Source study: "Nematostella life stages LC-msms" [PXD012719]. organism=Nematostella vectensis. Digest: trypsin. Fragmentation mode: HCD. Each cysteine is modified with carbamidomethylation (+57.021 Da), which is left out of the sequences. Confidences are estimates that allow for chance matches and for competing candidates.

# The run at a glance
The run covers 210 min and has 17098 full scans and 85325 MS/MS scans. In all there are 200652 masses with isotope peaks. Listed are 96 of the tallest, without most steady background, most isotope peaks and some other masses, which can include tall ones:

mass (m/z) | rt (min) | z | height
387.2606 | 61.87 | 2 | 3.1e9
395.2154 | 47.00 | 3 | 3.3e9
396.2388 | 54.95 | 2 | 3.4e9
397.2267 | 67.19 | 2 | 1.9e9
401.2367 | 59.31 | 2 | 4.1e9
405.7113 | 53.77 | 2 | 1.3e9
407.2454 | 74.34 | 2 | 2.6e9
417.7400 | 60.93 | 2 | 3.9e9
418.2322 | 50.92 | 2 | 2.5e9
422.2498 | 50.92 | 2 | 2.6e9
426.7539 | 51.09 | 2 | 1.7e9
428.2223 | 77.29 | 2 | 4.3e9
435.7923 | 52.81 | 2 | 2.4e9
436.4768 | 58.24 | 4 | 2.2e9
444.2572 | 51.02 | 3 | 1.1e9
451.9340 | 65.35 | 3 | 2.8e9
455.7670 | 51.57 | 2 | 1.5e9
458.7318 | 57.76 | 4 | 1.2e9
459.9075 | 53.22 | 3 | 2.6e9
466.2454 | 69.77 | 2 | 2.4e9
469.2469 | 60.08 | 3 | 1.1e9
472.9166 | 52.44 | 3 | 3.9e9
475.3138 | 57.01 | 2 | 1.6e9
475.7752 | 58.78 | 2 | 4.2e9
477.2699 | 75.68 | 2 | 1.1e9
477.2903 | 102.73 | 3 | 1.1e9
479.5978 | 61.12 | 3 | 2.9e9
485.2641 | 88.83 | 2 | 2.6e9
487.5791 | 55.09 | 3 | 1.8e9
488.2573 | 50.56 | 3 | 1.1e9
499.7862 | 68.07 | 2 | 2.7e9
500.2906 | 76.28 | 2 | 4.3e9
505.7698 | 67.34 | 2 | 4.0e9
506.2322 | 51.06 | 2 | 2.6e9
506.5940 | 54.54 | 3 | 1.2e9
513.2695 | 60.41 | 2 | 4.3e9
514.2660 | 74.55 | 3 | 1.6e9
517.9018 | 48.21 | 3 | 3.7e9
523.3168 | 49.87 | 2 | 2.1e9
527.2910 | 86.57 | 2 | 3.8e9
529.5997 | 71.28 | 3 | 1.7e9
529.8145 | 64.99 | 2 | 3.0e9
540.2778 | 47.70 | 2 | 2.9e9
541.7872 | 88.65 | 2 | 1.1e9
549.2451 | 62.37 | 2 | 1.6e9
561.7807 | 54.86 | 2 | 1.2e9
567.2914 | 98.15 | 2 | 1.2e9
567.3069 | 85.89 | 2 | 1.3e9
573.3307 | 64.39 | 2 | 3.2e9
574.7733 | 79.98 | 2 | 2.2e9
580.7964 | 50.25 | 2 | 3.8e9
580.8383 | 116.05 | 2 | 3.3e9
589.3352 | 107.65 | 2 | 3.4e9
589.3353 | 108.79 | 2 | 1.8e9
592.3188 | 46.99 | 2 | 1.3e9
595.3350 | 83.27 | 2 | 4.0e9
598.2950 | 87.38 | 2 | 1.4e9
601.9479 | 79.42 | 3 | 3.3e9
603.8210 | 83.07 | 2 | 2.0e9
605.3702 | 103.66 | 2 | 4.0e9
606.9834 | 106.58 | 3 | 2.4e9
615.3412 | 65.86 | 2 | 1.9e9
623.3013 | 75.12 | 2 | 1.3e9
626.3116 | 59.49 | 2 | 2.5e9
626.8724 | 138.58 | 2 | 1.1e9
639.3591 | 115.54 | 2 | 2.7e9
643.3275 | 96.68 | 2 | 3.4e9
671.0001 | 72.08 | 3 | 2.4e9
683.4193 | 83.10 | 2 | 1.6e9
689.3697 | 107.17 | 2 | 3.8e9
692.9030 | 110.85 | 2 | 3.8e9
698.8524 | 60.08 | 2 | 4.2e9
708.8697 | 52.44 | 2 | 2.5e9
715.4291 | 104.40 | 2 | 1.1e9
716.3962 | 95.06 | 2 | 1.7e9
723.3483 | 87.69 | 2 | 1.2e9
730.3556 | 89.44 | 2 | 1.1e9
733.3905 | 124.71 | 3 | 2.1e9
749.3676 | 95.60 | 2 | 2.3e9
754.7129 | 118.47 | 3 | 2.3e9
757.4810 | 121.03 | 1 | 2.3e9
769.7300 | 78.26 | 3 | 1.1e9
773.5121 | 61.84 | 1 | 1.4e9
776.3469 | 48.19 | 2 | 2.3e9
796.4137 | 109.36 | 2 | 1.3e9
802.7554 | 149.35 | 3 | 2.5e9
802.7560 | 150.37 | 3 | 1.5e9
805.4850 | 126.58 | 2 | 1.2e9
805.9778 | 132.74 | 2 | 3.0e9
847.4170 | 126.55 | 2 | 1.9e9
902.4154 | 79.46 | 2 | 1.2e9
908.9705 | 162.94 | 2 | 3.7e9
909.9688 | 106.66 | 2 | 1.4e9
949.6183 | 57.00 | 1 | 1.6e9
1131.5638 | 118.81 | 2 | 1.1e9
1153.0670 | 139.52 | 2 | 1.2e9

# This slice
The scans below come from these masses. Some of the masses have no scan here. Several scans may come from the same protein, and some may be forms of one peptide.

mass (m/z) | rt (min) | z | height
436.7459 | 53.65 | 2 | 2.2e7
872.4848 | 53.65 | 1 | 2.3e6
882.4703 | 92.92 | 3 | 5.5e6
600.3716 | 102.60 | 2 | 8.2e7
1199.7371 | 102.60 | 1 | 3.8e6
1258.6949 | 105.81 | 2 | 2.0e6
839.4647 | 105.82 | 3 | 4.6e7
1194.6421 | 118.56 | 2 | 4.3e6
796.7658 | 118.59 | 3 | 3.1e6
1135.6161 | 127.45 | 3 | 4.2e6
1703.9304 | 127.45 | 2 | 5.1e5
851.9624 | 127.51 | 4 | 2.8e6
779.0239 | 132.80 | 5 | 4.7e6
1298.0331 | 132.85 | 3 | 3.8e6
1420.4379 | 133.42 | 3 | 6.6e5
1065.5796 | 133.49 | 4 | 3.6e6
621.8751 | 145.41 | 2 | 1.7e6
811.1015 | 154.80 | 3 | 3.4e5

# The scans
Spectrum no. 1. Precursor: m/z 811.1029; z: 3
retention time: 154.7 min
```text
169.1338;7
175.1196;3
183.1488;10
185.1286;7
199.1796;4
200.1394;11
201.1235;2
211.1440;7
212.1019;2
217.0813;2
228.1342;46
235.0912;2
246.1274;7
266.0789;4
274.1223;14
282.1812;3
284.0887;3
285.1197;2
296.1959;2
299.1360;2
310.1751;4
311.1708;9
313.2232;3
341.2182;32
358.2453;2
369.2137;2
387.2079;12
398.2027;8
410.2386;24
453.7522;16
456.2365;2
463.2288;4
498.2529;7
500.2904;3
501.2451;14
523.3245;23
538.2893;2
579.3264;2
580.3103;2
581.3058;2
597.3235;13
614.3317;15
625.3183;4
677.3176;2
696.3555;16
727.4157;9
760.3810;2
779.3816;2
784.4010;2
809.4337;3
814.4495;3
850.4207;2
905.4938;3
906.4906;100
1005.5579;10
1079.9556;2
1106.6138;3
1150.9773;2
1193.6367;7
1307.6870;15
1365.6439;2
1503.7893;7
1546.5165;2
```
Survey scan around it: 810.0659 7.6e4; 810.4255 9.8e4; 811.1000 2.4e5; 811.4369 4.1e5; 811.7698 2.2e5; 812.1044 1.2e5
Rank 1: (+43.01)-AIICIISNPVNSTVPIASEVYK
Match probability: 90%
Peaks accounted for: 310.1751 is y2; 538.2893 is y4; 625.3183 is y5; 696.3555 is y6; 809.4337 is y7; 906.4906 is y8; 453.7522 is y8++; 1005.5579 is y9; 1106.6138 is y10; 1193.6367 is y11; 597.3235 is y11++; 1307.6870 is y12; 1503.7893 is y14; 228.1342 is b2; 341.2182 is b3; 501.2451 is b4; 614.3317 is b5; 727.4157 is b6; 814.4495 is b7; 200.1394 is a2; 313.2232 is a3; 183.1488 is int(PI-CO); 185.1286 is int(IA); 201.1235 is int(IS); 211.1440 is int(PI); 212.1019 is int(NP); 217.0813 is int(SE); 246.1274 is int(IC-CO); 274.1223 is int(IC); 282.1812 is int(PIA); 299.1360 is int(SNP); 311.1708 is int(NPV); 369.2137 is int(PIAS); 387.2079 is int(IIC); 398.2027 is int(SNPV); 498.2529 is int(PIASE); 500.2904 is int(IICI)

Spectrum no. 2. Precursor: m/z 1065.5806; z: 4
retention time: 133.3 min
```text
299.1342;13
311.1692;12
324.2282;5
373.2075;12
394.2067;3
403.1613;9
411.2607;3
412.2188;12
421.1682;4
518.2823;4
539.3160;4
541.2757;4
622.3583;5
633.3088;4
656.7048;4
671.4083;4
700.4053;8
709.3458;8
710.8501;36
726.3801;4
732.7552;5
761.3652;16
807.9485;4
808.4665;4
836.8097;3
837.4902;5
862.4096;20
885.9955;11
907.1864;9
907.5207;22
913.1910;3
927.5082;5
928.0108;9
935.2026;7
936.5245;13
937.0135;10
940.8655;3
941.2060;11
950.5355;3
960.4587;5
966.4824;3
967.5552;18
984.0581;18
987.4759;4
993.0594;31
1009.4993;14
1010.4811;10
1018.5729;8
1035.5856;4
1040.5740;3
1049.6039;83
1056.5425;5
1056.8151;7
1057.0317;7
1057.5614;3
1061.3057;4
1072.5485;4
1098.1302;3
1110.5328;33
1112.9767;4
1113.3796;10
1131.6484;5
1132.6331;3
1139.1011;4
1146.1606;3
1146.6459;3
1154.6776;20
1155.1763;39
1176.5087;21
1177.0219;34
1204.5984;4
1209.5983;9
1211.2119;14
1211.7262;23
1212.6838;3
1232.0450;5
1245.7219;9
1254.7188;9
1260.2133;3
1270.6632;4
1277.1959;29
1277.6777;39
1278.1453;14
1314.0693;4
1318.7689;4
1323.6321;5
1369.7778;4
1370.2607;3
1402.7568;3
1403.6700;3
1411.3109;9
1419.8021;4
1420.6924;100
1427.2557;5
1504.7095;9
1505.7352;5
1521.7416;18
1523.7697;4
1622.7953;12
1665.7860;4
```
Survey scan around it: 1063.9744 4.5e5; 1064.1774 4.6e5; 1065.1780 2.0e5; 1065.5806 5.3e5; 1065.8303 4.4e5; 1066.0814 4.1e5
Rank 1: GLDVNNIKIPVIGGHSGVTILPLLSQTTPNVTFTQDELEK as its M+1 isotope
Match probability: 98%
Peaks accounted for: 518.2823 is y4; 633.3088 is y5; 761.3652 is y6; 862.4096 is y7; 1110.5328 is y9; 1209.5983 is y10; 1323.6321 is y11; 1420.6924 is y12; 710.8501 is y12++; 1521.7416 is y13; 1622.7953 is y14; 726.3801 is b7; 967.5552 is b9; 807.9485 is b16++; 885.9955 is b18++; 936.5245 is b19++; 993.0594 is b20++; 1049.6039 is b21++; 1098.1302 is b22++; 1154.6776 is b23++; 1211.2119 is b24++; 1254.7188 is b25++; 1318.7689 is b26++; 913.1910 is b27+++; 1419.8021 is b28++; 1403.6700 is y12-NH3; 1504.7095 is y13-NH3; 1072.5485 is y19-NH3++; 709.3458 is b7-NH3; 950.5355 is b9-NH3; 1146.6459 is b11-NH3; 927.5082 is b19-H2O++; 928.0108 is b19-NH3++; 984.0581 is b20-H2O++; 1146.1606 is b23-NH3++; 1245.7219 is b25-H2O++; 311.1692 is int(PNV); 324.2282 is int(ILP); 411.2607 is int(PLLS); 412.2188 is int(TPNV); 539.3160 is int(PLLSQ); 1155.1763 is b23++ iso1

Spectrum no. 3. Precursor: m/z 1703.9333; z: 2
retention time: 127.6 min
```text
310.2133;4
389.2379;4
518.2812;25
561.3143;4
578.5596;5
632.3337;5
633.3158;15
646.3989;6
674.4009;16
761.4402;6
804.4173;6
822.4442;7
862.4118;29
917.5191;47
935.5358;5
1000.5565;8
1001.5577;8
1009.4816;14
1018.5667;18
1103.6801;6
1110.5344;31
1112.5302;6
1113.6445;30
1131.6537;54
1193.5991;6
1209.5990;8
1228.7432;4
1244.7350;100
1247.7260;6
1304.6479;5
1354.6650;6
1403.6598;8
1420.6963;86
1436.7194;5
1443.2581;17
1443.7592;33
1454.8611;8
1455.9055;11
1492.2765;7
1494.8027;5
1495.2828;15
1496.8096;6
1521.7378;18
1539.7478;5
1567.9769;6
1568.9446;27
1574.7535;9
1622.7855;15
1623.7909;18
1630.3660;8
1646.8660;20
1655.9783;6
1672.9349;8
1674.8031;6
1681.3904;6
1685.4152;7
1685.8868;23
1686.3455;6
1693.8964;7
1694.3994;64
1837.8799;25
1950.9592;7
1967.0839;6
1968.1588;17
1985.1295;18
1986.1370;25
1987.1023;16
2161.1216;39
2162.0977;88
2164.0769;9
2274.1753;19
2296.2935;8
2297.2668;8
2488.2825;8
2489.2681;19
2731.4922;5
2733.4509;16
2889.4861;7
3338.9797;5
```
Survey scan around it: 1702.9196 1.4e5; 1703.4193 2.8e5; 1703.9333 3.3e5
Rank 1: IPVIGGHSGVTILPLLSQTTPNVTFTQDELEK as its M+2 isotope
Match probability: 85%
Other candidates: something unlisted - 15%
Peaks accounted for: 389.2379 is y3; 518.2812 is y4; 633.3158 is y5; 862.4118 is y7; 1009.4816 is y8; 1110.5344 is y9; 1209.5990 is y10; 1420.6963 is y12; 1521.7378 is y13; 1622.7855 is y14; 1837.8799 is y16; 1950.9592 is y17; 2161.1216 is y19; 2274.1753 is y20; 2488.2825 is y22; 310.2133 is b3; 674.4009 is b7; 761.4402 is b8; 917.5191 is b10; 1018.5667 is b11; 1131.6537 is b12; 1244.7350 is b13; 1454.8611 is b15; 1567.9769 is b16; 1985.1295 is b20; 1403.6598 is y12-NH3; 1000.5565 is b11-H2O; 1113.6445 is b12-H2O; 646.3989 is a7; 1693.8964 is precursor-H2O++; 1694.3994 is precursor-NH3++; 561.3143 is int(PVIGGH); 1001.5577 is b11-H2O iso1; 1623.7909 is y14 iso1; 1986.1370 is b20 iso1; 2489.2681 is y22 iso1

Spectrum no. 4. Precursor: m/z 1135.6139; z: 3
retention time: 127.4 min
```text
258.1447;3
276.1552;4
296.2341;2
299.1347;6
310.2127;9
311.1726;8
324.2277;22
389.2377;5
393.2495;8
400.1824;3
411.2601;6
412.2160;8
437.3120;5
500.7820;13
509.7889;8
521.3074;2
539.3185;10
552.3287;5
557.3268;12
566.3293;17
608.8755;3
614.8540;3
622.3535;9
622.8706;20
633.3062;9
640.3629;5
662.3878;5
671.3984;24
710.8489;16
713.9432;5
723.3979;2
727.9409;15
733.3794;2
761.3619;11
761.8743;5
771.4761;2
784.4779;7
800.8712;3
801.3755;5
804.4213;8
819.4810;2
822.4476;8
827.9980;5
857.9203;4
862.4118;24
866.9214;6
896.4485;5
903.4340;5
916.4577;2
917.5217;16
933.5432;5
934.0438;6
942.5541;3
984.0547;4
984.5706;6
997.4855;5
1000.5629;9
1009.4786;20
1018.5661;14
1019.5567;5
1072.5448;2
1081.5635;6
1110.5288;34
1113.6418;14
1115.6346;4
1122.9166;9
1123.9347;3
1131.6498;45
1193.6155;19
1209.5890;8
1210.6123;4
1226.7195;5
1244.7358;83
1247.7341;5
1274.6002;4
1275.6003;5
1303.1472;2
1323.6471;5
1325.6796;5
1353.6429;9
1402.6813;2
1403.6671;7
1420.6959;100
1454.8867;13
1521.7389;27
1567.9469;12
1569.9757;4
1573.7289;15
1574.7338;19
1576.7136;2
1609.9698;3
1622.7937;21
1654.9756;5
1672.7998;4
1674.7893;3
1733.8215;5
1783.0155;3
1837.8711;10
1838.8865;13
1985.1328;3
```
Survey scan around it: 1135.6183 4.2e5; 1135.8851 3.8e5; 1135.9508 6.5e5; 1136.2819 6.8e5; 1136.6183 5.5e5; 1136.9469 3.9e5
Rank 1: IPVIGGHSGVTILPLLSQTTPNVTFTQDELEK
Match probability: 99%
Peaks accounted for: 276.1552 is y2; 389.2377 is y3; 633.3062 is y5; 761.3619 is y6; 862.4118 is y7; 1009.4786 is y8; 1110.5288 is y9; 1209.5890 is y10; 1323.6471 is y11; 1420.6959 is y12; 710.8489 is y12++; 1521.7389 is y13; 1622.7937 is y14; 1837.8711 is y16; 310.2127 is b3; 917.5217 is b10; 1018.5661 is b11; 509.7889 is b11++; 1131.6498 is b12; 566.3293 is b12++; 1244.7358 is b13; 622.8706 is b13++; 671.3984 is b14++; 1454.8867 is b15; 727.9409 is b15++; 1567.9469 is b16; 784.4779 is b16++; 1654.9756 is b17; 827.9980 is b17++; 1783.0155 is b18; 942.5541 is b19++; 1985.1328 is b20; 258.1447 is y2-H2O; 1402.6813 is y12-H2O; 1403.6671 is y12-NH3; 1733.8215 is y15-NH3; 866.9214 is y15-H2O++; 1072.5448 is y19-NH3++; 1000.5629 is b11-H2O; 500.7820 is b11-H2O++; 1113.6418 is b12-H2O; 557.3268 is b12-H2O++; 1226.7195 is b13-H2O; 662.3878 is b14-H2O++; 933.5432 is b19-H2O++; 934.0438 is b19-NH3++; 984.0547 is b20-H2O++; 984.5706 is b20-NH3++; 311.1726 is int(PNV); 324.2277 is int(ILP); 411.2601 is int(PLLS); 412.2160 is int(TPNV); 437.3120 is int(ILPL); 539.3185 is int(PLLSQ); 640.3629 is int(PLLSQT); 1838.8865 is y16 iso1

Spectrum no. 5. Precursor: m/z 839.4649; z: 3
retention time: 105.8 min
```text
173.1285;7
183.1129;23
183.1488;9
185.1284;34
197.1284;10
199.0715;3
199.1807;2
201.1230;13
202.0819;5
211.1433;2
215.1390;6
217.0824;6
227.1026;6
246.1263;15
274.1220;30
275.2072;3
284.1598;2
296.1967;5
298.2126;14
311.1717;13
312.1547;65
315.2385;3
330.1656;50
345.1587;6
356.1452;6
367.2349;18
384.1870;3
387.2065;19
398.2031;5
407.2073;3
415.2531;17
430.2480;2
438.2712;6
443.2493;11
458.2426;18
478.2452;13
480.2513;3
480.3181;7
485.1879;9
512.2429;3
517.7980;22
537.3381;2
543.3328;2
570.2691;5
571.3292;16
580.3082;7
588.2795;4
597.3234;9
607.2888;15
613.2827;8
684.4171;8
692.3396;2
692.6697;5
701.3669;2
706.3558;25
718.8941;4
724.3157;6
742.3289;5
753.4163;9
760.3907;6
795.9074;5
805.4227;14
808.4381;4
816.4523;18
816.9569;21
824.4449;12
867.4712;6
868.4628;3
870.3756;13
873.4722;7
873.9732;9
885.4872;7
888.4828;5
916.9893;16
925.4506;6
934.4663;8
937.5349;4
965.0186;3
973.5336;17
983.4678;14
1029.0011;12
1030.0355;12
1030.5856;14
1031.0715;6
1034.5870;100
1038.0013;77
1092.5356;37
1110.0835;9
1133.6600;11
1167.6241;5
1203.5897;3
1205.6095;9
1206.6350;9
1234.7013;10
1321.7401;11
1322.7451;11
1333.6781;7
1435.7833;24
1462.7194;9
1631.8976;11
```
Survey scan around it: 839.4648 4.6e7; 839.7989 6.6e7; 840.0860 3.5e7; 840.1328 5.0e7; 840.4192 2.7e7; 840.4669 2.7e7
Rank 1: AIICIISNPVNSTVPIASEVYKK
Match probability: 99%
Peaks accounted for: 275.2072 is y2; 438.2712 is y3; 537.3381 is y4; 753.4163 is y6; 824.4449 is y7; 937.5349 is y8; 1034.5870 is y9; 517.7980 is y9++; 1133.6600 is y10; 1234.7013 is y11; 1321.7401 is y12; 1435.7833 is y13; 1631.8976 is y15; 816.4523 is y15++; 873.4722 is y16++; 916.9893 is y17++; 973.5336 is y18++; 1110.0835 is y20++; 185.1284 is b2; 298.2126 is b3; 458.2426 is b4; 571.3292 is b5; 684.4171 is b6; 885.4872 is b8; 965.0186 is y18-NH3++; 867.4712 is b8-H2O; 868.4628 is b8-NH3; 430.2480 is a4; 543.3328 is a5; 311.1717 is int(NPV); 387.2065 is int(IIC); 398.2031 is int(SNPV); 597.3234 is int(PIASEV); 816.9569 is y15++ iso1; 873.9732 is y16++ iso1; 1322.7451 is y12 iso1

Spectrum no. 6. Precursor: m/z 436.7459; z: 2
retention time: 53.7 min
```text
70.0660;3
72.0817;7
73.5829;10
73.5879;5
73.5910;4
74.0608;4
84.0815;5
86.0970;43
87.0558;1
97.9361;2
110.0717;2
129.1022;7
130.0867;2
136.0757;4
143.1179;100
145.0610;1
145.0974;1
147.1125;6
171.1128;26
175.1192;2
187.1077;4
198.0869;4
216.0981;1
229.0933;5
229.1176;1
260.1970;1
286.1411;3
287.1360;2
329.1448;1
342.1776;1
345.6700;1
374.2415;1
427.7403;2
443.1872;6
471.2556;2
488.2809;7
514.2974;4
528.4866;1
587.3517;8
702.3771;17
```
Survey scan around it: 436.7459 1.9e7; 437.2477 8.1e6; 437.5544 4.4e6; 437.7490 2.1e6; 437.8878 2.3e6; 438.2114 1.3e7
Rank 1: GLDVNNIK
Match probability: 99%
Peaks accounted for: 147.1125 is y1; 260.1970 is y2; 374.2415 is y3; 488.2809 is y4; 587.3517 is y5; 702.3771 is y6; 171.1128 is b2; 286.1411 is b3; 129.1022 is y1-H2O; 130.0867 is y1-NH3; 471.2556 is y4-NH3; 143.1179 is a2; 427.7403 is precursor-H2O++; 229.0933 is int(NN); 229.1176 is int(LD); 329.1448 is int(DVN); 342.1776 is int(NNI); 443.1872 is int(DVNN); 72.0817 is immonium V; 84.0815 is immonium K-NH3; 86.0970 is immonium L/I; 87.0558 is immonium N

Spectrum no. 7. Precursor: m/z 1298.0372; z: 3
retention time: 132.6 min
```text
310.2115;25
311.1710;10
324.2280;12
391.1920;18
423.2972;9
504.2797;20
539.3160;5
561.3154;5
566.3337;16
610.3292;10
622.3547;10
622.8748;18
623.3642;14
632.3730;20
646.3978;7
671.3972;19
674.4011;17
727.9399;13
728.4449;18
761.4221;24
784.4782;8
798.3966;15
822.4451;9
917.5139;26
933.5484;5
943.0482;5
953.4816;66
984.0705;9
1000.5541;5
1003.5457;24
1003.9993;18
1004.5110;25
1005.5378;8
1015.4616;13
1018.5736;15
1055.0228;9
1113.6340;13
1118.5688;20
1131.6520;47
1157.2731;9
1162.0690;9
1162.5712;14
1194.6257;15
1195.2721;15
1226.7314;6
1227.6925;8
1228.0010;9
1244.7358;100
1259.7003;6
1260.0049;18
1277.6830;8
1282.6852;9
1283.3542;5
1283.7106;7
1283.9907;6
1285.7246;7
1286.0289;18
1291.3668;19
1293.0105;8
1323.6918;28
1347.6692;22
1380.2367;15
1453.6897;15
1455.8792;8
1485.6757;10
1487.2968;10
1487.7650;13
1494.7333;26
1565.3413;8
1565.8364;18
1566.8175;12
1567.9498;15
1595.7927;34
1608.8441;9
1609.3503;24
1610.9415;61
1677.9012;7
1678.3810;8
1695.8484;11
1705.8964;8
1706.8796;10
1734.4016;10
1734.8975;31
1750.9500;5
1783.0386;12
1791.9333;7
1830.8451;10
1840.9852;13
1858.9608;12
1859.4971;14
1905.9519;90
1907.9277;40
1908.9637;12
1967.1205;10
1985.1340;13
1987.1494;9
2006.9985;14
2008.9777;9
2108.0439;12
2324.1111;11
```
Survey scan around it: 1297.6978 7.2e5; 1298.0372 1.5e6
Rank 1: IPVIGGHSGVTILPLLSQTTPNVTFTQDELEKLTDR as its M+2 isotope
Match probability: 99%
Peaks accounted for: 391.1920 is y3; 504.2797 is y4; 632.3730 is y5; 1003.5457 is y8; 1118.5688 is y9; 1347.6692 is y11; 1494.7333 is y12; 1595.7927 is y13; 798.3966 is y13++; 1905.9519 is y16; 953.4816 is y16++; 2006.9985 is y17; 1003.9993 is y17++; 2108.0439 is y18; 1162.0690 is y20++; 1323.6918 is y23++; 1380.2367 is y24++; 1487.2968 is y26++; 1608.8441 is y29++; 1705.8964 is y31++; 1734.4016 is y32++; 310.2115 is b3; 423.2972 is b4; 674.4011 is b7; 761.4221 is b8; 917.5139 is b10; 1018.5736 is b11; 1131.6520 is b12; 566.3337 is b12++; 1244.7358 is b13; 622.8748 is b13++; 671.3972 is b14++; 727.9399 is b15++; 1567.9498 is b16; 784.4782 is b16++; 1783.0386 is b18; 1985.1340 is b20; 1565.3413 is b30++; 1000.5541 is b11-H2O; 1113.6340 is b12-H2O; 1226.7314 is b13-H2O; 933.5484 is b19-H2O++; 1967.1205 is b20-H2O; 984.0705 is b20-H2O++; 646.3978 is a7; 1291.3668 is precursor-H2O+++; 311.1710 is int(PNV); 324.2280 is int(ILP); 539.3160 is int(PLLSQ); 561.3154 is int(PVIGGH); 728.4449 is b15++ iso1; 1162.5712 is y20++ iso1; 1565.8364 is b30++ iso1; 1609.3503 is y29++ iso1; 1734.8975 is y32++ iso1

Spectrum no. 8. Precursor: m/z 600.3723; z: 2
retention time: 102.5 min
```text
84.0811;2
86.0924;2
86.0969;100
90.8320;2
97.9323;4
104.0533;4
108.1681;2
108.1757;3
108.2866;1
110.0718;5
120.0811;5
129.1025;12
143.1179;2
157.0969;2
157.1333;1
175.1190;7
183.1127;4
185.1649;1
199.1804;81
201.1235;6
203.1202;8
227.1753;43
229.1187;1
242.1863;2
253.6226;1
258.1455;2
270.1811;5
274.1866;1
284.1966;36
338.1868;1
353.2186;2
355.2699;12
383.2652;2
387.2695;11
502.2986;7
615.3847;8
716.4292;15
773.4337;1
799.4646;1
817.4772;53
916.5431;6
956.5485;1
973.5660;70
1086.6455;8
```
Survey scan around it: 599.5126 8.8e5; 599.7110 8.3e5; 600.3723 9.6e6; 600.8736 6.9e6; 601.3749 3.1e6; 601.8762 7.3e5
Rank 1: ILGVTTLDIVR
Match probability: 99%
Peaks accounted for: 175.1190 is y1; 274.1866 is y2; 387.2695 is y3; 502.2986 is y4; 615.3847 is y5; 716.4292 is y6; 817.4772 is y7; 916.5431 is y8; 973.5660 is y9; 1086.6455 is y10; 227.1753 is b2; 284.1966 is b3; 383.2652 is b4; 799.4646 is y7-H2O; 956.5485 is y9-NH3; 199.1804 is a2; 355.2699 is a4; 129.1025 is int(GV-CO); 157.0969 is int(GV); 183.1127 is int(VT-H2O); 201.1235 is int(VT); 229.1187 is int(LD); 258.1455 is int(GVT); 270.1811 is int(LGV); 86.0969 is immonium L/I

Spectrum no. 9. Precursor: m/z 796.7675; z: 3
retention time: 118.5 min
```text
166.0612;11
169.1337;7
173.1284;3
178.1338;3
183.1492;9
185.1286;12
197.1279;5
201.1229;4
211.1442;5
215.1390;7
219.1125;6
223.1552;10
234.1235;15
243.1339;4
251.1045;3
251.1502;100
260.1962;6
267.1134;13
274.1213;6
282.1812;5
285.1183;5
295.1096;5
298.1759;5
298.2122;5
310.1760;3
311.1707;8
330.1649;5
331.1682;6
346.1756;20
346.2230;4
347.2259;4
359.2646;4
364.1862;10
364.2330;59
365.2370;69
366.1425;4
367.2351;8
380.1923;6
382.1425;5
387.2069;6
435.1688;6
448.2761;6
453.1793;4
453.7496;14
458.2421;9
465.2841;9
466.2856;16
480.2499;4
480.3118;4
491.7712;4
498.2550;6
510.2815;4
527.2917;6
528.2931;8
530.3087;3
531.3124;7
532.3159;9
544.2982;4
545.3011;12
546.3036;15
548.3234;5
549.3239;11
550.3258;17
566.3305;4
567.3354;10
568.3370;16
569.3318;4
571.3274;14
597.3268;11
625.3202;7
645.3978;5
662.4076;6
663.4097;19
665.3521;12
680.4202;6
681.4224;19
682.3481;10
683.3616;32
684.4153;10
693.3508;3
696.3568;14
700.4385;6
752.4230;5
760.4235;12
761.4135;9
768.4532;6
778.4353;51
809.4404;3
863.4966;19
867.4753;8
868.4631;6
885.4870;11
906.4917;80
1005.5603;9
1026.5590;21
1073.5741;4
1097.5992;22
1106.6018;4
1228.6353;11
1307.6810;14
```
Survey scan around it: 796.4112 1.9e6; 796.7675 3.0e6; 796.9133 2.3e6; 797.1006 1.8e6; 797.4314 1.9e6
Relative to scan 1, the neutral mass is about 43.01 Da lighter. Recurring here: that scan's y6, y7, y8, y8++, y9, y10, y11++ and y12. Moved by the same mass: that scan's b2 to 185.1286, b3 to 298.2122, b4 to 458.2421, b5 to 571.3274, b6 to 684.4153.
Rank 1: AIICIISNPVNSTVPIASEVYK
Match probability: 99%
Peaks accounted for: 310.1760 is y2; 625.3202 is y5; 696.3568 is y6; 809.4404 is y7; 906.4917 is y8; 453.7496 is y8++; 1005.5603 is y9; 1106.6018 is y10; 597.3268 is y11++; 1307.6810 is y12; 185.1286 is b2; 298.2122 is b3; 458.2421 is b4; 571.3274 is b5; 684.4153 is b6; 885.4870 is b8; 867.4753 is b8-H2O; 868.4631 is b8-NH3; 282.1812 is int(PIA); 298.1759 is int(TVP); 311.1707 is int(NPV); 387.2069 is int(IIC); 498.2550 is int(PIASE)

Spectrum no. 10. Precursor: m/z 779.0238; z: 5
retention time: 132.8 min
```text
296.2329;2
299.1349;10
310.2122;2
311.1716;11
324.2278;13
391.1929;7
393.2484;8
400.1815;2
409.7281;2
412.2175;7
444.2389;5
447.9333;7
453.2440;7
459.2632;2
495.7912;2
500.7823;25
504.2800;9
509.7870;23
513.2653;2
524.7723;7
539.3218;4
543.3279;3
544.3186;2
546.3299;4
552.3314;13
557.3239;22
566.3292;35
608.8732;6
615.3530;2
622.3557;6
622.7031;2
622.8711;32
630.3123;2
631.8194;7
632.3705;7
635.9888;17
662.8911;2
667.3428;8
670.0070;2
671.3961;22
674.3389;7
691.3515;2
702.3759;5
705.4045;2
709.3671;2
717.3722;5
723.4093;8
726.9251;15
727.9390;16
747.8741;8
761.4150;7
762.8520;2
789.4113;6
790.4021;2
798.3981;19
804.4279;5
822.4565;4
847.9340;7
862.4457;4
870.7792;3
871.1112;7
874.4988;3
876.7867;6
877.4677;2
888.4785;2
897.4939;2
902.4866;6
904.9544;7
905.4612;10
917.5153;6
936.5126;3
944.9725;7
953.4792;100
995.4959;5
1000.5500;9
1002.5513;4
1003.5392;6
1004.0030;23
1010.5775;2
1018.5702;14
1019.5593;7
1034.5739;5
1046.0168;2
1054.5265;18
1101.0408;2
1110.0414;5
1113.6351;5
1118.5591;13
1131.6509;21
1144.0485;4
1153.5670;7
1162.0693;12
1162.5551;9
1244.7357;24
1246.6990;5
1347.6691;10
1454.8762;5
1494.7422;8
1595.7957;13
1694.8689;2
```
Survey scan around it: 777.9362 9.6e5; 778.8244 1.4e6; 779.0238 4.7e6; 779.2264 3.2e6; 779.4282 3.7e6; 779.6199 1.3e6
Rank 1: IPVIGGHSGVTILPLLSQTTPNVTFTQDELEKLTDR as its M+1 isotope
Match probability: 98%
Peaks accounted for: 391.1929 is y3; 504.2800 is y4; 632.3705 is y5; 761.4150 is y6; 874.4988 is y7; 1003.5392 is y8; 1118.5591 is y9; 1347.6691 is y11; 674.3389 is y11++; 1494.7422 is y12; 747.8741 is y12++; 1595.7957 is y13; 798.3981 is y13++; 1694.8689 is y14; 847.9340 is y14++; 904.9544 is y15++; 953.4792 is y16++; 635.9888 is y16+++; 1004.0030 is y17++; 1054.5265 is y18++; 1162.0693 is y20++; 310.2122 is b3; 409.7281 is b9++; 917.5153 is b10; 459.2632 is b10++; 1018.5702 is b11; 509.7870 is b11++; 1131.6509 is b12; 566.3292 is b12++; 1244.7357 is b13; 622.8711 is b13++; 671.3961 is b14++; 1454.8762 is b15; 727.9390 is b15++; 944.9725 is y16-NH3++; 995.4959 is y17-NH3++; 1046.0168 is y18-NH3++; 1110.0414 is y19-NH3++; 1153.5670 is y20-NH3++; 1000.5500 is b11-H2O; 500.7823 is b11-H2O++; 1113.6351 is b12-H2O; 557.3239 is b12-H2O++; 311.1716 is int(PNV); 324.2278 is int(ILP); 412.2175 is int(TPNV); 539.3218 is int(PLLSQ); 905.4612 is y15++ iso1

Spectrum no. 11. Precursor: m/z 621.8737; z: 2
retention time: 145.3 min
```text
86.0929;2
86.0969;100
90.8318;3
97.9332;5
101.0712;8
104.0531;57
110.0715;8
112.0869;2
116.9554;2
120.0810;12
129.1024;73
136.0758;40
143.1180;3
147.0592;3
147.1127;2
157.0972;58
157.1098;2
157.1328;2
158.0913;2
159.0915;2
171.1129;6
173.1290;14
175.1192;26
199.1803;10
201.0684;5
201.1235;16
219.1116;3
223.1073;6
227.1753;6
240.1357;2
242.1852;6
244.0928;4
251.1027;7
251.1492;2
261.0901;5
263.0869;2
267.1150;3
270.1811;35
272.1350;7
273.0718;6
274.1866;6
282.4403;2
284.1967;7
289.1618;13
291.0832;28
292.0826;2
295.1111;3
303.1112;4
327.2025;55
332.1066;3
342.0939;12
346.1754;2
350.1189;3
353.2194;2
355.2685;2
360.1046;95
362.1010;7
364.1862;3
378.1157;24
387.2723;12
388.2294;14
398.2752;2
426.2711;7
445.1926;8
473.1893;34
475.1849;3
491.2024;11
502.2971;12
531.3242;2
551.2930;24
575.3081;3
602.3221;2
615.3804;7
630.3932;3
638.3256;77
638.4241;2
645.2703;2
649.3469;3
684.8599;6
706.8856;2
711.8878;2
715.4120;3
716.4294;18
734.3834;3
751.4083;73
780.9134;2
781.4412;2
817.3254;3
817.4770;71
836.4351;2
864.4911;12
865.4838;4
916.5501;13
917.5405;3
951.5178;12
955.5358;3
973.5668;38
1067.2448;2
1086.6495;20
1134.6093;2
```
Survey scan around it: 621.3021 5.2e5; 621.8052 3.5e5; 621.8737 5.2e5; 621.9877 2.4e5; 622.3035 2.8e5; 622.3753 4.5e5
Against scan 8, the neutral mass is about 43.00 Da heavier. Recurring here: that scan's y3, y4, y5, y6, y7, y8, y9 and y10. Moved by the same mass: scan 8's b2 to 270.1811, b3 to 327.2025, b4 to 426.2711.
Rank 1: (+43.01)-ILGVTTLDIVR
Match probability: 85%
Other candidates: something unlisted - 15%
Peaks accounted for: 175.1192 is y1; 274.1866 is y2; 387.2723 is y3; 502.2971 is y4; 615.3804 is y5; 716.4294 is y6; 817.4770 is y7; 916.5501 is y8; 973.5668 is y9; 1086.6495 is y10; 157.0972 is b1; 270.1811 is b2; 327.2025 is b3; 426.2711 is b4; 157.1098 is y1-H2O; 158.0913 is y1-NH3; 129.1024 is a1; 242.1852 is a2; 398.2752 is a4; 143.1180 is int(LG-CO); 171.1129 is int(LG); 173.1290 is int(VT-CO); 201.1235 is int(VT); 86.0969 is immonium L/I; 112.0869 is immonium R-NH3

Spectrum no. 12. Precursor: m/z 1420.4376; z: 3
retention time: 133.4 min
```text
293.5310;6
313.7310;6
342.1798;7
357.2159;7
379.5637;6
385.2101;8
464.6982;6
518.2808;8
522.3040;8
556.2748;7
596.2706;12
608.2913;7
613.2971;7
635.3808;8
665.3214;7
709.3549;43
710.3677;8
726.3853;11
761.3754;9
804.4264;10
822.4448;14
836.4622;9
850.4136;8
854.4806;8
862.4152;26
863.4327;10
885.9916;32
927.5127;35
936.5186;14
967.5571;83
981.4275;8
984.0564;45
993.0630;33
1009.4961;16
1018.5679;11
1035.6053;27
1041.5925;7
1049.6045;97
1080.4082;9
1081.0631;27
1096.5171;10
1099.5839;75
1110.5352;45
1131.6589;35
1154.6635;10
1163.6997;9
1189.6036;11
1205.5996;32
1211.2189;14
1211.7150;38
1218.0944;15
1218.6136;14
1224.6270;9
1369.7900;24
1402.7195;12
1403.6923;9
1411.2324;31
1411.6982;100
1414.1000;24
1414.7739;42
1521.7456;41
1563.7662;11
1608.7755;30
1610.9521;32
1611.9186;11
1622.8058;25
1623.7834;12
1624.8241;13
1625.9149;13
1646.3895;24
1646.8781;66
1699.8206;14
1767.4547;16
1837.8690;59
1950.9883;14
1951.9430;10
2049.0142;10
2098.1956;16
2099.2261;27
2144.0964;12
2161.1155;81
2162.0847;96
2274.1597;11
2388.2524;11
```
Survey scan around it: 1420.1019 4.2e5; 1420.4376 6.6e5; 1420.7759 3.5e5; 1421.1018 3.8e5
Rank 1: GLDVNNIKIPVIGGHSGVTILPLLSQTTPNVTFTQDELEK as its M+1 isotope
Match probability: 98%
Peaks accounted for: 518.2808 is y4; 761.3754 is y6; 862.4152 is y7; 1009.4961 is y8; 1110.5352 is y9; 1521.7456 is y13; 1622.8058 is y14; 1837.8690 is y16; 1950.9883 is y17; 2161.1155 is y19; 1081.0631 is y19++; 2274.1597 is y20; 1646.3895 is y31++; 385.2101 is b4; 613.2971 is b6; 726.3853 is b7; 854.4806 is b8; 967.5571 is b9; 1163.6997 is b11; 836.4622 is b17++; 885.9916 is b18++; 936.5186 is b19++; 993.0630 is b20++; 2098.1956 is b21; 1049.6045 is b21++; 1154.6635 is b23++; 1211.2189 is b24++; 1403.6923 is y12-NH3; 2144.0964 is y19-NH3; 596.2706 is b6-NH3; 709.3549 is b7-NH3; 927.5127 is b19-H2O++; 984.0564 is b20-H2O++; 357.2159 is a4; 1414.1000 is precursor-H2O+++; 342.1798 is int(NNI); 1211.7150 is b24++ iso1; 1646.8781 is y31++ iso1

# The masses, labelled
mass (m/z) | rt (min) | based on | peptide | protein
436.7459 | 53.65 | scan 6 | GLDVNNIK | Malate dehydrogenase (A7T1J0)
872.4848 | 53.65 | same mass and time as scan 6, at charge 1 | GLDVNNIK | Malate dehydrogenase (A7T1J0)
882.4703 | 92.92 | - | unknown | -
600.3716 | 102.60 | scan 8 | ILGVTTLDIVR | Malate dehydrogenase (A7T1J0)
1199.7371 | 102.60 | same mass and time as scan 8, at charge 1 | ILGVTTLDIVR | Malate dehydrogenase (A7T1J0)
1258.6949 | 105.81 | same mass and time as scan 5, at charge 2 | AIICIISNPVNSTVPIASEVYKK | Malate dehydrogenase (A7T1J0)
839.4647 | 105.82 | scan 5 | AIICIISNPVNSTVPIASEVYKK | Malate dehydrogenase (A7T1J0)
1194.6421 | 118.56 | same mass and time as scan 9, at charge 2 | AIICIISNPVNSTVPIASEVYK | Malate dehydrogenase (A7T1J0)
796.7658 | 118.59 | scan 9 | AIICIISNPVNSTVPIASEVYK | Malate dehydrogenase (A7T1J0)
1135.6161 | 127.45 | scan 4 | IPVIGGHSGVTILPLLSQTTPNVTFTQDELEK | Malate dehydrogenase (A7T1J0)
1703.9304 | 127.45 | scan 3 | IPVIGGHSGVTILPLLSQTTPNVTFTQDELEK as its M+2 isotope | Malate dehydrogenase (A7T1J0)
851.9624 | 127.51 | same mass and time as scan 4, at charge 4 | IPVIGGHSGVTILPLLSQTTPNVTFTQDELEK | Malate dehydrogenase (A7T1J0)
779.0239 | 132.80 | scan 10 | IPVIGGHSGVTILPLLSQTTPNVTFTQDELEKLTDR as its M+1 isotope | Malate dehydrogenase (A7T1J0)
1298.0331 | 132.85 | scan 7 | IPVIGGHSGVTILPLLSQTTPNVTFTQDELEKLTDR as its M+2 isotope | Malate dehydrogenase (A7T1J0)
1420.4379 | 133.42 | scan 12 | GLDVNNIKIPVIGGHSGVTILPLLSQTTPNVTFTQDELEK as its M+1 isotope | Malate dehydrogenase (A7T1J0)
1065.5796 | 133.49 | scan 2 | GLDVNNIKIPVIGGHSGVTILPLLSQTTPNVTFTQDELEK as its M+1 isotope | Malate dehydrogenase (A7T1J0)
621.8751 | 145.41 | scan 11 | (+43.01)-ILGVTTLDIVR | Malate dehydrogenase (A7T1J0)
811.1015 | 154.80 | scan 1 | (+43.01)-AIICIISNPVNSTVPIASEVYK | Malate dehydrogenase (A7T1J0)

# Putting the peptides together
- Scans 1, 2, 3, 4, 5, 6, 7, 8, 9, 10, 11 and 12: 7 peptides of Malate dehydrogenase (NEMVEDRAFT_v1g248519, A7T1J0). These scans cover residues 140-162, 171-181 and 191-234 of its 341 residues.